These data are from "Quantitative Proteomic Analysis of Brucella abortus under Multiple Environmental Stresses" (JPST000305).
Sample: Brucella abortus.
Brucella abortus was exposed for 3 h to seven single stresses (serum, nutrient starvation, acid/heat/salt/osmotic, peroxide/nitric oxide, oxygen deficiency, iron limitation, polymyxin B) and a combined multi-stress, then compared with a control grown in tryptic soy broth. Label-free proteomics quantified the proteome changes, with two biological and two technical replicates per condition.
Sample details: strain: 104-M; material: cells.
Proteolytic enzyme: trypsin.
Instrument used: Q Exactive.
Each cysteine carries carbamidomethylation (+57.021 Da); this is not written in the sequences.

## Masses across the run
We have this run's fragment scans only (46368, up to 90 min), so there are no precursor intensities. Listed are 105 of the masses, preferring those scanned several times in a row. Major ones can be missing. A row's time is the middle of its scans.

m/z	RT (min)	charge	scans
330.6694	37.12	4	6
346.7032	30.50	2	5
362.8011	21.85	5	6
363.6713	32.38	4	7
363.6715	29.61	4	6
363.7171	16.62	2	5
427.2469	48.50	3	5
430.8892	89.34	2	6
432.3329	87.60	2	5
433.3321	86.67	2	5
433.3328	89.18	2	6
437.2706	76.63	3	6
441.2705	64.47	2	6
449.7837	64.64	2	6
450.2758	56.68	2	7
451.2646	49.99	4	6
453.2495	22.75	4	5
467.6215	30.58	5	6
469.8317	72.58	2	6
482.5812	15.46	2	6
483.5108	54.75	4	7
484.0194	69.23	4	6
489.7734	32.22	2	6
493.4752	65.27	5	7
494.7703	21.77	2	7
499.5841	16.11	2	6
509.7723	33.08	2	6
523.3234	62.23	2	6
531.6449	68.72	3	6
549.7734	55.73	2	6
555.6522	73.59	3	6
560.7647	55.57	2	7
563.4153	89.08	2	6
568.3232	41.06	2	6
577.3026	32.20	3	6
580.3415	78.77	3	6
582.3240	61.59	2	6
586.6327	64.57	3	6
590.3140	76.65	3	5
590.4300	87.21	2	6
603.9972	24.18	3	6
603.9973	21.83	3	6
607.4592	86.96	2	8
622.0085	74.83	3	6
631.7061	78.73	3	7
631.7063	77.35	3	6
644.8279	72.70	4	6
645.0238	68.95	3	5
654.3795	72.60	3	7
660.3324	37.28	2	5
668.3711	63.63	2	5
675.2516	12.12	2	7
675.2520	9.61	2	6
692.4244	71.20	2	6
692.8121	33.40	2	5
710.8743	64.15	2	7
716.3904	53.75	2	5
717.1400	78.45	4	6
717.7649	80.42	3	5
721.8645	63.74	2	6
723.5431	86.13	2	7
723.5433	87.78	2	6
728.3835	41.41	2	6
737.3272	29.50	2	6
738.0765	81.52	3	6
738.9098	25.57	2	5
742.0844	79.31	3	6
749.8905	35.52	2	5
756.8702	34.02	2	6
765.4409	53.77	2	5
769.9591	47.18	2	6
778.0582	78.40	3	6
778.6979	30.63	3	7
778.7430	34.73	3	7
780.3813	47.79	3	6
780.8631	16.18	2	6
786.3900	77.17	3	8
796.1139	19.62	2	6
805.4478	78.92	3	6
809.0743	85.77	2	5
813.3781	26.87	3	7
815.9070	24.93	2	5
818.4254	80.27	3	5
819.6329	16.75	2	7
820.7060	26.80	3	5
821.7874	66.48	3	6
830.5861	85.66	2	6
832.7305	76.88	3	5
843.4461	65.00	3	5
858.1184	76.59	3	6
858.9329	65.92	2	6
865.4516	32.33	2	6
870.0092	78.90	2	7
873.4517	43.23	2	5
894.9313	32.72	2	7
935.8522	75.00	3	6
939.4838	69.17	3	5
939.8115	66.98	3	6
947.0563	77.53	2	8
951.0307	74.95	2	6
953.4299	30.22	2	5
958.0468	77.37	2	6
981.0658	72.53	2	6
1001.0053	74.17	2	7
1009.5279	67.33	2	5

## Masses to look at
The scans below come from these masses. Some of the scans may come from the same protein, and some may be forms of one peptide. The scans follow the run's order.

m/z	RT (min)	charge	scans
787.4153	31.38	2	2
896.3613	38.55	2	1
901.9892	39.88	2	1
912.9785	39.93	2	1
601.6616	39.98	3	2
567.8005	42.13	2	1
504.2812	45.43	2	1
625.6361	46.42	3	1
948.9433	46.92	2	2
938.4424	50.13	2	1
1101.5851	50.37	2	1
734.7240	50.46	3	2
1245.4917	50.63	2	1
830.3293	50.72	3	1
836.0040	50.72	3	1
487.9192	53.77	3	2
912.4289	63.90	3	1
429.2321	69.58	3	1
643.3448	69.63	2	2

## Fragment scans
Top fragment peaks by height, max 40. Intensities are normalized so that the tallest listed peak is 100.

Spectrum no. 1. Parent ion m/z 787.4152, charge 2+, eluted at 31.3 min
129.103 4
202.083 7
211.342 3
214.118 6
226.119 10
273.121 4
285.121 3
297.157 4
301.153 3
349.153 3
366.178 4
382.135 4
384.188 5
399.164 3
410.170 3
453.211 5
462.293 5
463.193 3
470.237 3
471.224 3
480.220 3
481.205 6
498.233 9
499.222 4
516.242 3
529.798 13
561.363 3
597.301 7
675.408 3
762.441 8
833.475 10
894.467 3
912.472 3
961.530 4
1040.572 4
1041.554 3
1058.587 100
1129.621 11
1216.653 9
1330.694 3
Peptide: GSVNSAPQASNVTTLK
Probability: 0.99
Protein: Vitamin B12-dependent ribonucleotide reductase (BruAb1_1048, Q57D87)
Fragment matches: y10 at 1058.587; y10^2 at 529.798; y11 at 1129.621; b3-18 at 226.119; y8 at 833.475; y12 at 1216.653; b6-18 at 498.233; y7 at 762.441; int(PQASNV) at 597.301; int(NS) at 202.083; int(VN) at 214.118; y4 at 462.293; int(SAPQ) at 384.188; int(APQ) at 297.157; y10-18 at 1040.572; y1-18 at 129.103; int(NSA) at 273.121; y9 at 961.530; b6-17 at 499.222; y13 at 1330.694; y10-17 at 1041.554; y5 at 561.363; int(SVN) at 301.153; b6 at 516.242; y6 at 675.408

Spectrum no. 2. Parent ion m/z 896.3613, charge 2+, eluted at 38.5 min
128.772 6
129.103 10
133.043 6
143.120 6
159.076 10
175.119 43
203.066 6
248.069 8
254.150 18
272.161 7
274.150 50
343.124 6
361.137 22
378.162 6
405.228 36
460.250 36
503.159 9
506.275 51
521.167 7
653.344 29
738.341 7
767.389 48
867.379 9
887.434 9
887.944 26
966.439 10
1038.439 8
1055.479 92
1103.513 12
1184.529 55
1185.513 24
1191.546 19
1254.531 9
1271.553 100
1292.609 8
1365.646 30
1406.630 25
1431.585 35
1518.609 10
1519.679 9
Peptide: TGDSCSECQNFTMVR
Probability: 0.99
Protein: Vitamin B12-dependent ribonucleotide reductase (BruAb1_1048, Q57D87)
Fragment matches: y10 at 1271.553; y8 at 1055.479; y9 at 1184.529; y4 at 506.275; y6 at 767.389; y1 at 175.119; y3 at 405.228; y11 at 1431.585; y5 at 653.344; b4 at 361.137; b2 at 159.076; y12 at 1518.609; b5-18 at 503.159; y10-17 at 1254.531; int(SC) at 248.069; b5 at 521.167; int(DS) at 203.066; b4-18 at 343.124; immonium C(cam) at 133.043

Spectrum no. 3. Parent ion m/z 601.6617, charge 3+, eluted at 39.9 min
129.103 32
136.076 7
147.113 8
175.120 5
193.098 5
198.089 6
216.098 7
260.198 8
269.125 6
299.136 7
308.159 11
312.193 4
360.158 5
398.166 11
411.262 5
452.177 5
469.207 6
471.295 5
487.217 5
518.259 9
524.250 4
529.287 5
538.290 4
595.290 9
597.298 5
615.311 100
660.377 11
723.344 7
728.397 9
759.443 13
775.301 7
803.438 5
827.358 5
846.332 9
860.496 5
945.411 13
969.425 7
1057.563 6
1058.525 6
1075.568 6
Peptide: GYKPTLVTNTLPGNEAK
Probability: 0.90
Protein: Vitamin B12-dependent ribonucleotide reductase (BruAb1_1048, Q57D87)
Fragment matches: y6 at 615.311; y1-18 at 129.103; b7 at 759.443; int(PGNE) at 398.166; y6^2 at 308.159; b6 at 660.377; y7 at 728.397; y5 at 518.259; y1 at 147.113; int(TN) at 216.098; immonium Y at 136.076; b10-18 at 1057.563; int(PGN) at 269.125; int(PGNEA) at 469.207; b10 at 1075.568; int(TN-18) at 198.089; int(PTLV) at 411.262; a2 at 193.098; y6-18 at 597.298; b8 at 860.496; b5-18 at 529.287; int(PTL) at 312.193; b10^2 at 538.290

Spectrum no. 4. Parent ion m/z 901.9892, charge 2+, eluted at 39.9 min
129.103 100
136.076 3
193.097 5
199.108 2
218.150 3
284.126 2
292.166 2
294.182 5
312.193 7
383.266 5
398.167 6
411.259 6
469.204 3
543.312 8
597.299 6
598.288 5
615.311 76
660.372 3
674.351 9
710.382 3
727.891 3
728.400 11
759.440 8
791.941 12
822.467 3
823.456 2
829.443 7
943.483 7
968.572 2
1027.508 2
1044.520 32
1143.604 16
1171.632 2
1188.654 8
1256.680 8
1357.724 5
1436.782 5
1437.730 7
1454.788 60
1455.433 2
The same neutral mass as scan 3, at another charge and at about the same time. Shared peaks include that scan's b6, b7, y6 and y7.
Peptide: GYKPTLVTNTLPGNEAK
Probability: 0.99
Protein: Vitamin B12-dependent ribonucleotide reductase (BruAb1_1048, Q57D87)
Fragment matches: y1-18 at 129.103; y6 at 615.311; y14 at 1454.788; y10 at 1044.520; y11 at 1143.604; y15^2 at 791.941; y7 at 728.400; b11 at 1188.654; b7 at 759.440; y12 at 1256.680; int(PTL) at 312.193; y9 at 943.483; y8 at 829.443; int(PGNE) at 398.167; y6-18 at 597.299; int(PTLV) at 411.259; y6-17 at 598.288; int(PTL-18) at 294.182; y13 at 1357.724; a2 at 193.097; y14-18 at 1436.782; int(PGNEA) at 469.204; b6 at 660.372; y7-18 at 710.382; immonium Y at 136.076; y2 at 218.150; y14^2 at 727.891; int(PT) at 199.108; int(YK) at 292.166; b11-17 at 1171.632; y10-17 at 1027.508

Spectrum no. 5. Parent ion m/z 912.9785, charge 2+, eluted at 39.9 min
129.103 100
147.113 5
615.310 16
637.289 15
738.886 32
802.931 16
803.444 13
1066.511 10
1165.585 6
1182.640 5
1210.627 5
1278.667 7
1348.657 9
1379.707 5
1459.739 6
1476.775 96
Compared with scan 4, the neutral mass is about 21.98 Da heavier. Moved by the same mass: scan 4's y6 to 637.289, y10 to 1066.511, y11 to 1165.585, y12 to 1278.667, y13 to 1379.707.
Peptide: GYKPTLVTNTLPGNEAK + a sodium ion in place of a proton (+21.982 Da) (site open)
Probability: 0.90
Protein: Vitamin B12-dependent ribonucleotide reductase (BruAb1_1048, Q57D87)
Fragment matches: y1-18 at 129.103; y14 at 1476.775; y14^2 at 738.886; y15^2 at 802.931; y6 at 637.289; y10 at 1066.511; y12 at 1278.667; y11 at 1165.585; y14-17 at 1459.739; y13 at 1379.707; y1 at 147.113

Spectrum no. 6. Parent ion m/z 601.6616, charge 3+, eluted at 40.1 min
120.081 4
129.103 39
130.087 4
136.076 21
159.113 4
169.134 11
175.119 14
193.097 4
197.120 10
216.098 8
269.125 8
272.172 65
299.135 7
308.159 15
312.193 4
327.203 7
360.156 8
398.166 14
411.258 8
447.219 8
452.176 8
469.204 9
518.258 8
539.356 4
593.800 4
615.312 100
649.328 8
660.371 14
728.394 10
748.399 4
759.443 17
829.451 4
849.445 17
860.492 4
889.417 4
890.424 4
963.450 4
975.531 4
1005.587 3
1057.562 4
The same precursor as scan 3 and at about the same time. The peaks in common include that scan's b6, b7, b8, y5, y6, y6^2 and y7.
Peptide: GYKPTLVTNTLPGNEAK
Probability: 0.90
Protein: Vitamin B12-dependent ribonucleotide reductase (BruAb1_1048, Q57D87)
Fragment matches: y6 at 615.312; y1-18 at 129.103; immonium Y at 136.076; b7 at 759.443; y6^2 at 308.159; b6 at 660.371; int(PGNE) at 398.166; y7 at 728.394; int(PGNEA) at 469.204; int(TN) at 216.098; int(PGN) at 269.125; int(PTLV) at 411.258; y5 at 518.258; int(KPT) at 327.203; a2 at 193.097; y1-17 at 130.087; b10-18 at 1057.562; y8 at 829.451; int(PTL) at 312.193; b8 at 860.492

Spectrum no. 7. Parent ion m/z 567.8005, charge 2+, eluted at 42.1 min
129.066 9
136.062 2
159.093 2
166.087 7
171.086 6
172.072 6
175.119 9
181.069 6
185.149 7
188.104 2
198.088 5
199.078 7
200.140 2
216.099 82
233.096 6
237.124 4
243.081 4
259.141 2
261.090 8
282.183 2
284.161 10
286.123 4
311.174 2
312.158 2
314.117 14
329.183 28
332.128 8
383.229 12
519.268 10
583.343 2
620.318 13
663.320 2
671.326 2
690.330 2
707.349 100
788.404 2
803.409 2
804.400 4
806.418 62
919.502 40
Peptide: TNLVSTGWTR
Probability: 0.99
Protein: Vitamin B12-dependent ribonucleotide reductase (BruAb1_1048, Q57D87)
Fragment matches: y6 at 707.349; b2 at 216.099; y7 at 806.418; y8 at 919.502; b3 at 329.183; y5 at 620.318; y4 at 519.268; y1 at 175.119; b2-18 at 198.088; a2 at 188.104; b3-17 at 312.158; y2-17 at 259.141; b3-18 at 311.174; y7-18 at 788.404; immonium W at 159.093

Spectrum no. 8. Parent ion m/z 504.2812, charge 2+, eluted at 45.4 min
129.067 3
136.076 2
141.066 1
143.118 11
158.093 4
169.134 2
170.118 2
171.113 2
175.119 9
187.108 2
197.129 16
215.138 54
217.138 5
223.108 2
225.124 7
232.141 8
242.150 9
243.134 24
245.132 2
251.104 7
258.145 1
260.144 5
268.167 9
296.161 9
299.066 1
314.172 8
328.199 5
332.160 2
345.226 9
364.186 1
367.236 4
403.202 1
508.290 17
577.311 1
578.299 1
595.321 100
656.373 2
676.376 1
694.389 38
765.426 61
Peptide: ELAVSYLGR
Probability: 0.99
Protein: Vitamin B12-dependent ribonucleotide reductase (BruAb1_1048, Q57D87)
Fragment matches: y5 at 595.321; y7 at 765.426; a2 at 215.138; y6 at 694.389; b2 at 243.134; y4 at 508.290; int(AV-28) at 143.118; y3 at 345.226; b3-18 at 296.161; y1 at 175.119; y2 at 232.141; b3 at 314.172; int(SY) at 251.104; b2-18 at 225.124; y3-17 at 328.199; y1-17 at 158.093; int(VS) at 187.108; immonium Y at 136.076; int(AV) at 171.113; int(SY-28) at 223.108; y5-18 at 577.311; int(SYL) at 364.186; y5-17 at 578.299; y6-18 at 676.376; int(AVS) at 258.145

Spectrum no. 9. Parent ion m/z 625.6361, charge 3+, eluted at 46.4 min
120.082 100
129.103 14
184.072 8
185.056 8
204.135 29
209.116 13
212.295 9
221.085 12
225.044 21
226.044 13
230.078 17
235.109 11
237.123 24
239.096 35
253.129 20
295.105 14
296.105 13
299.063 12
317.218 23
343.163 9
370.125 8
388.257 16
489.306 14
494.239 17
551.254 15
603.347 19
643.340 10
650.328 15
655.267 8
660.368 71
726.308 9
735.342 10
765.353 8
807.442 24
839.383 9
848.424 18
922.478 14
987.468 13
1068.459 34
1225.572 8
Peptide: NDLAHVDTSDFGNTALGK
Probability: 0.99
Protein: Vitamin B12-dependent ribonucleotide reductase (BruAb1_1048, Q57D87)
Fragment matches: immonium F at 120.082; y7 at 660.368; b10 at 1068.459; y2 at 204.135; y8 at 807.442; y3 at 317.218; y6 at 603.347; b2 at 230.078; y4 at 388.257; b6 at 650.328; b5 at 551.254; y9 at 922.478; y1-18 at 129.103; y5 at 489.306; y7-17 at 643.340; b3 at 343.163; y12 at 1225.572; b7 at 765.353

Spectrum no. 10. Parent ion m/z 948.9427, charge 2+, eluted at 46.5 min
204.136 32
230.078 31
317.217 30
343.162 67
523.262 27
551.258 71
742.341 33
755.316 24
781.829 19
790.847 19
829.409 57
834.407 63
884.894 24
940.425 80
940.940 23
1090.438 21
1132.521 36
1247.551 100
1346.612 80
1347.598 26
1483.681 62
Relative to scan 9, this peptide measures about 21.98 Da heavier. Shared peaks include scan 9's b2, b3, b5, y2 and y3. Shifted by that mass: that scan's b10 to 1090.438, y12 to 1247.551.
Peptide: NDLAHVDTSDFGNTALGK and a sodium ion in place of a proton (+21.982 Da), position not fixed by the fragments
Probability: 0.90
Protein: Vitamin B12-dependent ribonucleotide reductase (BruAb1_1048, Q57D87)
Fragment matches: y12 at 1247.551; prec-17^2 at 940.425; y13 at 1346.612; b5 at 551.258; b3 at 343.162; y16^2 at 834.407; y14 at 1483.681; y11 at 1132.521; y14^2 at 742.341; y2 at 204.136; b2 at 230.078; y3 at 317.217; a5 at 523.262; b14^2 at 755.316; b10 at 1090.438; b15-18^2 at 781.829; b15^2 at 790.847

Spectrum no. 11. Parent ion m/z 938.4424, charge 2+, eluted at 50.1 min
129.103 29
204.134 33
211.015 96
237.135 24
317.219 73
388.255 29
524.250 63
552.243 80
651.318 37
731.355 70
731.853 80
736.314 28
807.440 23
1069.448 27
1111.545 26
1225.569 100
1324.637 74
Relative to scan 9, this peptide measures about 0.98 Da heavier. Recurring here: scan 9's y2, y3, y4, y8 and y12. Moved by the same mass: scan 9's b5 to 552.243, b6 to 651.318, b10 to 1069.448.
Peptide: N[Deamidated]DLAHVDTSDFGNTALGK
Probability: 0.85
Alternatives: something unlisted [0.15]
Protein: Vitamin B12-dependent ribonucleotide reductase (BruAb1_1048, Q57D87)
Fragment matches: y12 at 1225.569; b5 at 552.243; y14^2 13C at 731.853; y13 at 1324.637; y3 at 317.219; y14^2 at 731.355; a5 at 524.250; b6 at 651.318; y2 at 204.134; y1-18 at 129.103; y4 at 388.255; b14-17^2 at 736.314; b10 at 1069.448; int(HV) at 237.135; y8 at 807.440

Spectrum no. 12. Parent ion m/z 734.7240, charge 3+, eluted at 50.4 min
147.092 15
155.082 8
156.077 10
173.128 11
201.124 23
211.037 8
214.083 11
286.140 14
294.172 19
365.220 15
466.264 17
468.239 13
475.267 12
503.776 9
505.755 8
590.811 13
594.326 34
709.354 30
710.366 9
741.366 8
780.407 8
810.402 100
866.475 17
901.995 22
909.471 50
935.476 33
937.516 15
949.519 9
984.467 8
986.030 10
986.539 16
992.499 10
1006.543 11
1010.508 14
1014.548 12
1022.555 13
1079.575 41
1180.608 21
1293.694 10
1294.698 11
Peptide: SSGPAANRPATIGLVTDGATAFK
Probability: 0.99
Protein: Vitamin B12-dependent ribonucleotide reductase (BruAb1_1048, Q57D87)
Fragment matches: y8 at 810.402; y11 at 1079.575; y6 at 594.326; y7 at 709.354; int(VT) at 201.124; y18^2 at 901.995; b13 at 1180.608; y4 at 466.264; y17^2 at 866.475; y20^2 13C at 986.539; y3 at 365.220; y19^2 at 937.516; b11 at 1010.508; b13^2 at 590.811; y10 at 1022.555; y21^2 at 1014.548; int(VT-28) at 173.128; b14 13C at 1294.698; b3-18 at 214.083; y20^2 at 986.030; b11-18 at 992.499; b14 at 1293.694; b11^2 at 505.755; int(GP) at 155.082; b8 at 741.366

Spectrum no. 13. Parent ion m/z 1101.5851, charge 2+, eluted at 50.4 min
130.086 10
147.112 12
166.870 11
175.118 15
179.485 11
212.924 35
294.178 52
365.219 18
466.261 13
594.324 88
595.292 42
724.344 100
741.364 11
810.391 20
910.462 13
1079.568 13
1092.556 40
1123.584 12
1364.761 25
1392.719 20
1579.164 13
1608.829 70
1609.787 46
Same neutral mass as scan 12, in a different charge state and at about the same time. Recurring here: that scan's b8, y3, y4, y6, y8 and y11.
Peptide: SSGPAANRPATIGLVTDGATAFK
Probability: 0.90
Protein: Vitamin B12-dependent ribonucleotide reductase (BruAb1_1048, Q57D87)
Fragment matches: b8-17 at 724.344; y6 at 594.324; b17 at 1608.829; y2 at 294.178; prec-18^2 at 1092.556; y8 at 810.391; y3 at 365.219; y11 at 1079.568; y4 at 466.261; b20-18^2 at 910.462; b12 at 1123.584; y1 at 147.112; b8 at 741.364; y1-17 at 130.086

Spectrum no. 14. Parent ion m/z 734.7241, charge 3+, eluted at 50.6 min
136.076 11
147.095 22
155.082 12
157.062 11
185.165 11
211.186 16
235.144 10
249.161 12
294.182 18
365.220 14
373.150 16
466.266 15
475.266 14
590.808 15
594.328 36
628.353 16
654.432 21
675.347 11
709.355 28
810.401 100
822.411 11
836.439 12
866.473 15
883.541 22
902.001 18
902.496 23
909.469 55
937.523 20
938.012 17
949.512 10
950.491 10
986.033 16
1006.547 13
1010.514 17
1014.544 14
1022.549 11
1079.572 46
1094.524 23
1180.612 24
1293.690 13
The same precursor as scan 12 and at about the same time. Recurring here: scan 12's y8, y10, y11, y17^2, y18^2, y19^2, y20^2 and y21^2.
Peptide: SSGPAANRPATIGLVTDGATAFK
Probability: 0.99
Protein: Vitamin B12-dependent ribonucleotide reductase (BruAb1_1048, Q57D87)
Fragment matches: y8 at 810.401; b10 at 909.469; y11 at 1079.572; y6 at 594.328; y7 at 709.355; b13 at 1180.612; y18^2 13C at 902.496; y19^2 at 937.523; y18^2 at 902.001; y2 at 294.182; b11 at 1010.514; y20^2 at 986.033; y17^2 at 866.473; b13^2 at 590.808; y4 at 466.266; y21^2 at 1014.544; y3 at 365.220; b14 at 1293.690; int(GP) at 155.082; b2-18 at 157.062; y10 at 1022.549

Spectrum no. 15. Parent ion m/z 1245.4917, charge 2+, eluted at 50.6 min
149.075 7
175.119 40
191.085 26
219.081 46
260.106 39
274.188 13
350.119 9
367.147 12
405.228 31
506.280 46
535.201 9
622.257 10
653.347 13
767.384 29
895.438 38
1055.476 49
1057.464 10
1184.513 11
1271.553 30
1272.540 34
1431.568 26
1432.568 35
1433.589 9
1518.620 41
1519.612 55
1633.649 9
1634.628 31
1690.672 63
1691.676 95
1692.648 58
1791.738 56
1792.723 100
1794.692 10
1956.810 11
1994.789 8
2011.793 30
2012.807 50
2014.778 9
Peptide: SMMQGYTGDSCSECQNFTMVR selected as M+1
Probability: 0.99
Protein: Vitamin B12-dependent ribonucleotide reductase (BruAb1_1048, Q57D87)
Fragment matches: y14 13C at 1691.676; y14 at 1690.672; y15 at 1791.738; y12 13C at 1519.612; y17 13C at 2012.807; y8 at 1055.476; b2 at 219.081; y4 at 506.280; y12 at 1518.620; y1 at 175.119; int(MQ) at 260.106; y7 at 895.438; y11 13C at 1432.568; y3 at 405.228; y17 at 2011.793; y10 at 1271.553; y6 at 767.384; a2 at 191.085; y11 at 1431.568; y2 at 274.188; y5 at 653.347; y9 at 1184.513; b5 at 535.201; y13 at 1633.649; b3 at 350.119; y17-17 at 1994.789

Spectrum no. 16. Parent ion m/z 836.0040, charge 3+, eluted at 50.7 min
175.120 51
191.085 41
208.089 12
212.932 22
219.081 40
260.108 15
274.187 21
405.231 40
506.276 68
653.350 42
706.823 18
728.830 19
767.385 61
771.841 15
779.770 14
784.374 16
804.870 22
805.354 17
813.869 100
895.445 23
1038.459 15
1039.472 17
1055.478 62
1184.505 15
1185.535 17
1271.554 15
Peptide: SMM[Oxidation]QGYTGDSCSECQNFTMVR selected as M+1
Probability: 0.80
Alternatives: SM[Oxidation]MQGYTGDSCSECQNFTMVR selected as M+1 [0.10]
Protein: Vitamin B12-dependent ribonucleotide reductase (BruAb1_1048, Q57D87)
Fragment matches (best match): y4 at 506.276; y8 at 1055.478; y6 at 767.385; y1 at 175.120; y5 at 653.350; a2 at 191.085; y3 at 405.231; b2 at 219.081; y7 at 895.445; y2 at 274.187; y9 at 1184.505; y10 at 1271.554; y8-17 at 1038.459

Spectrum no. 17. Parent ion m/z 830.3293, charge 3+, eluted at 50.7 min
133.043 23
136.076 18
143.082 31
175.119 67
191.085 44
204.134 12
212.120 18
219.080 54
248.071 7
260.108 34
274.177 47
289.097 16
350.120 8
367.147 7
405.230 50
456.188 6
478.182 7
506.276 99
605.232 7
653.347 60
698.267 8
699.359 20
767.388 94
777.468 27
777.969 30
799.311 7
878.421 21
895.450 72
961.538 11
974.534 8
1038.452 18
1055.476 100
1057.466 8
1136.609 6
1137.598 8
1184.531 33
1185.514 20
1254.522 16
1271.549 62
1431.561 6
Relative to scan 2, this peptide measures about 697.26 Da heavier. Recurring here: that scan's y3, y4, y5, y6, y8, y9, y10 and y11.
Peptide: SMMQGYTGDSCSECQNFTMVR
Probability: 0.99
Protein: Vitamin B12-dependent ribonucleotide reductase (BruAb1_1048, Q57D87)
Fragment matches: y8 at 1055.476; y4 at 506.276; y6 at 767.388; y7 at 895.450; y1 at 175.119; y10 at 1271.549; y5 at 653.347; b2 at 219.080; y3 at 405.230; a2 at 191.085; int(MQ) at 260.108; y9 at 1184.531; immonium C(cam) at 133.043; y7-17 at 878.421; y8-17 at 1038.452; immonium Y at 136.076; int(CQ) at 289.097; y10-17 at 1254.522; b3 at 350.120; b6 at 698.267; b4 at 478.182; int(SC) at 248.071; b7 at 799.311; y11 at 1431.561

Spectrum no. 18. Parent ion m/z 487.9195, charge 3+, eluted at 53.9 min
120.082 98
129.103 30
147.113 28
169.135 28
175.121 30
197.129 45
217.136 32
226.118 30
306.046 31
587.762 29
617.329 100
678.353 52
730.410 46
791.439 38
Peptide: FEPAGMVIGNDAIK
Probability: 0.60
Alternatives: something unlisted [0.40]
Protein: Vitamin B12-dependent ribonucleotide reductase (BruAb1_1048, Q57D87), if the peptide is right
Fragment matches: y6 at 617.329; immonium F at 120.082; y7 at 730.410; y1-18 at 129.103; int(PAG) at 226.118; y1 at 147.113

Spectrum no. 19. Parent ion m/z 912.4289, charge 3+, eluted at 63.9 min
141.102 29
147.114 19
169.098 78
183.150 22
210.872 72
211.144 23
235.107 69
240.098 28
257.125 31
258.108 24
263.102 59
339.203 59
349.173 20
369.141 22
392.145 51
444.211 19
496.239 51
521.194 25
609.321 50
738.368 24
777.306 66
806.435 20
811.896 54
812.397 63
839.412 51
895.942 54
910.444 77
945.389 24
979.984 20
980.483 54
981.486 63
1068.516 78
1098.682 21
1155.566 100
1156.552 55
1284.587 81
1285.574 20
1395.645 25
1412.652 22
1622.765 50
Peptide: DFEEQQPAPAPLQESSAATELFSDK
Probability: 0.99
Protein: Vitamin B12-dependent ribonucleotide reductase (BruAb1_1048, Q57D87)
Fragment matches: y11 at 1155.566; y12 at 1284.587; y10 at 1068.516; int(PA) at 169.098; y8 at 910.444; a2 at 235.107; b6 at 777.306; y15^2 13C at 812.397; y9 at 981.486; b2 at 263.102; int(PLQ) at 339.203; y15^2 at 811.896; y17^2 at 895.942; b3 at 392.145; y7 at 839.412; y4 at 496.239; y5 at 609.321; y15 at 1622.765; int(QQ) at 257.125; int(PA-28) at 141.102; int(EQ-18) at 240.098; b4 at 521.194; y13-17 at 1395.645; b8 at 945.389; y6 at 738.368; int(EQ) at 258.108; int(PL) at 211.144; y13 at 1412.652; int(PL-28) at 183.150; y3 at 349.173; y19^2 at 979.984; y1 at 147.114

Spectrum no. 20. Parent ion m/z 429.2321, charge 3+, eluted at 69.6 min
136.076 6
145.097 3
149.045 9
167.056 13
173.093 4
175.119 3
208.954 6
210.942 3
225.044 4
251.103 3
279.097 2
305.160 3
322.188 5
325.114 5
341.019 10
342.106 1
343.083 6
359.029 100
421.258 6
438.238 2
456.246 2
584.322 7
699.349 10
Peptide: TATSIIDYVFR
Probability: 0.99
Protein: Vitamin B12-dependent ribonucleotide reductase (BruAb1_1048, Q57D87)
Fragment matches: y5 at 699.349; y4 at 584.322; immonium Y at 136.076; y3 at 421.258; y2 at 322.188; b2 at 173.093; a2 at 145.097; y1 at 175.119; y2-17 at 305.160; b5-18 at 456.246

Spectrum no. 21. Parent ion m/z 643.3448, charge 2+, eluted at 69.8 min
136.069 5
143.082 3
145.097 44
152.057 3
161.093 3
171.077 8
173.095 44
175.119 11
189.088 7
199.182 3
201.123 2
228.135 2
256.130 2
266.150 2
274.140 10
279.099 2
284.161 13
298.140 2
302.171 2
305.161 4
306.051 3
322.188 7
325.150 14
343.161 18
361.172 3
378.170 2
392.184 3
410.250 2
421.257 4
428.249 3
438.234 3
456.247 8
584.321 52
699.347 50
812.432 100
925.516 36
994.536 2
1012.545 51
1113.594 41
The same neutral mass as scan 20, at another charge and at about the same time. Recurring here: that scan's b2, y1, y2, y3, y4 and y5.
Peptide: TATSIIDYVFR
Probability: 0.99
Protein: Vitamin B12-dependent ribonucleotide reductase (BruAb1_1048, Q57D87)
Fragment matches: y6 at 812.432; y4 at 584.321; y8 at 1012.545; y5 at 699.347; b2 at 173.095; a2 at 145.097; y9 at 1113.594; y7 at 925.516; b4-18 at 343.161; int(TSI-18) at 284.161; y1 at 175.119; b3 at 274.140; int(TS-18) at 171.077; b5-18 at 456.247; y2 at 322.188; int(TS) at 189.088; y3 at 421.257; y2-17 at 305.161; b4 at 361.172; int(IDY) at 392.184; int(TS-28) at 161.093; y8-18 at 994.536; int(SI) at 201.123; b3-18 at 256.130; int(TSI) at 302.171; int(DYV) at 378.170; int(DY) at 279.099

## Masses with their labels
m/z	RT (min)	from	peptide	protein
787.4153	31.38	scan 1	GSVNSAPQASNVTTLK	Vitamin B12-dependent ribonucleotide reductase (Q57D87)
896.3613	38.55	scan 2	TGDSCSECQNFTMVR	Vitamin B12-dependent ribonucleotide reductase (Q57D87)
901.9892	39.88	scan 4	GYKPTLVTNTLPGNEAK	Vitamin B12-dependent ribonucleotide reductase (Q57D87)
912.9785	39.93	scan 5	GYKPTLVTNTLPGNEAK and a sodium ion in place of a proton (+21.982 Da), position not fixed by the fragments	Vitamin B12-dependent ribonucleotide reductase (Q57D87)
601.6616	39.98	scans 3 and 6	GYKPTLVTNTLPGNEAK	Vitamin B12-dependent ribonucleotide reductase (Q57D87)
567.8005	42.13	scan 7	TNLVSTGWTR	Vitamin B12-dependent ribonucleotide reductase (Q57D87)
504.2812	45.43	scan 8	ELAVSYLGR	Vitamin B12-dependent ribonucleotide reductase (Q57D87)
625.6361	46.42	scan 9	NDLAHVDTSDFGNTALGK	Vitamin B12-dependent ribonucleotide reductase (Q57D87)
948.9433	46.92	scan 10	NDLAHVDTSDFGNTALGK with a sodium ion in place of a proton (+21.982 Da); the site is not settled	Vitamin B12-dependent ribonucleotide reductase (Q57D87)
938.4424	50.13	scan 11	N[Deamidated]DLAHVDTSDFGNTALGK	Vitamin B12-dependent ribonucleotide reductase (Q57D87)
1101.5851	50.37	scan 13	SSGPAANRPATIGLVTDGATAFK	Vitamin B12-dependent ribonucleotide reductase (Q57D87)
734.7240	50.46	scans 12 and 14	SSGPAANRPATIGLVTDGATAFK	Vitamin B12-dependent ribonucleotide reductase (Q57D87)
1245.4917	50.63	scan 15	SMMQGYTGDSCSECQNFTMVR selected as M+1	Vitamin B12-dependent ribonucleotide reductase (Q57D87)
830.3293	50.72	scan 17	SMMQGYTGDSCSECQNFTMVR	Vitamin B12-dependent ribonucleotide reductase (Q57D87)
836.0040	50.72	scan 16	SMM[Oxidation]QGYTGDSCSECQNFTMVR selected as M+1 (site uncertain)	Vitamin B12-dependent ribonucleotide reductase (Q57D87)
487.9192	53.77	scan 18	FEPAGMVIGNDAIK (uncertain)	Vitamin B12-dependent ribonucleotide reductase (Q57D87), if the peptide is right
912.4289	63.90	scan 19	DFEEQQPAPAPLQESSAATELFSDK	Vitamin B12-dependent ribonucleotide reductase (Q57D87)
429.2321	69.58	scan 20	TATSIIDYVFR	Vitamin B12-dependent ribonucleotide reductase (Q57D87)
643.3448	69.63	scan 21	TATSIIDYVFR	Vitamin B12-dependent ribonucleotide reductase (Q57D87)

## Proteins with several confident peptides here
- Scans 1, 2, 3, 4, 5, 6, 7, 8, 9, 10, 11, 12, 13, 14, 15, 16, 17, 19, 20 and 21: 10 peptides of Vitamin B12-dependent ribonucleotide reductase (BruAb1_1048, Q57D87). These scans cover residues 1061-1098, 1105-1170, 1172-1196 and 1223-1243 of its 1260 residues. Scan 18 may belong here too.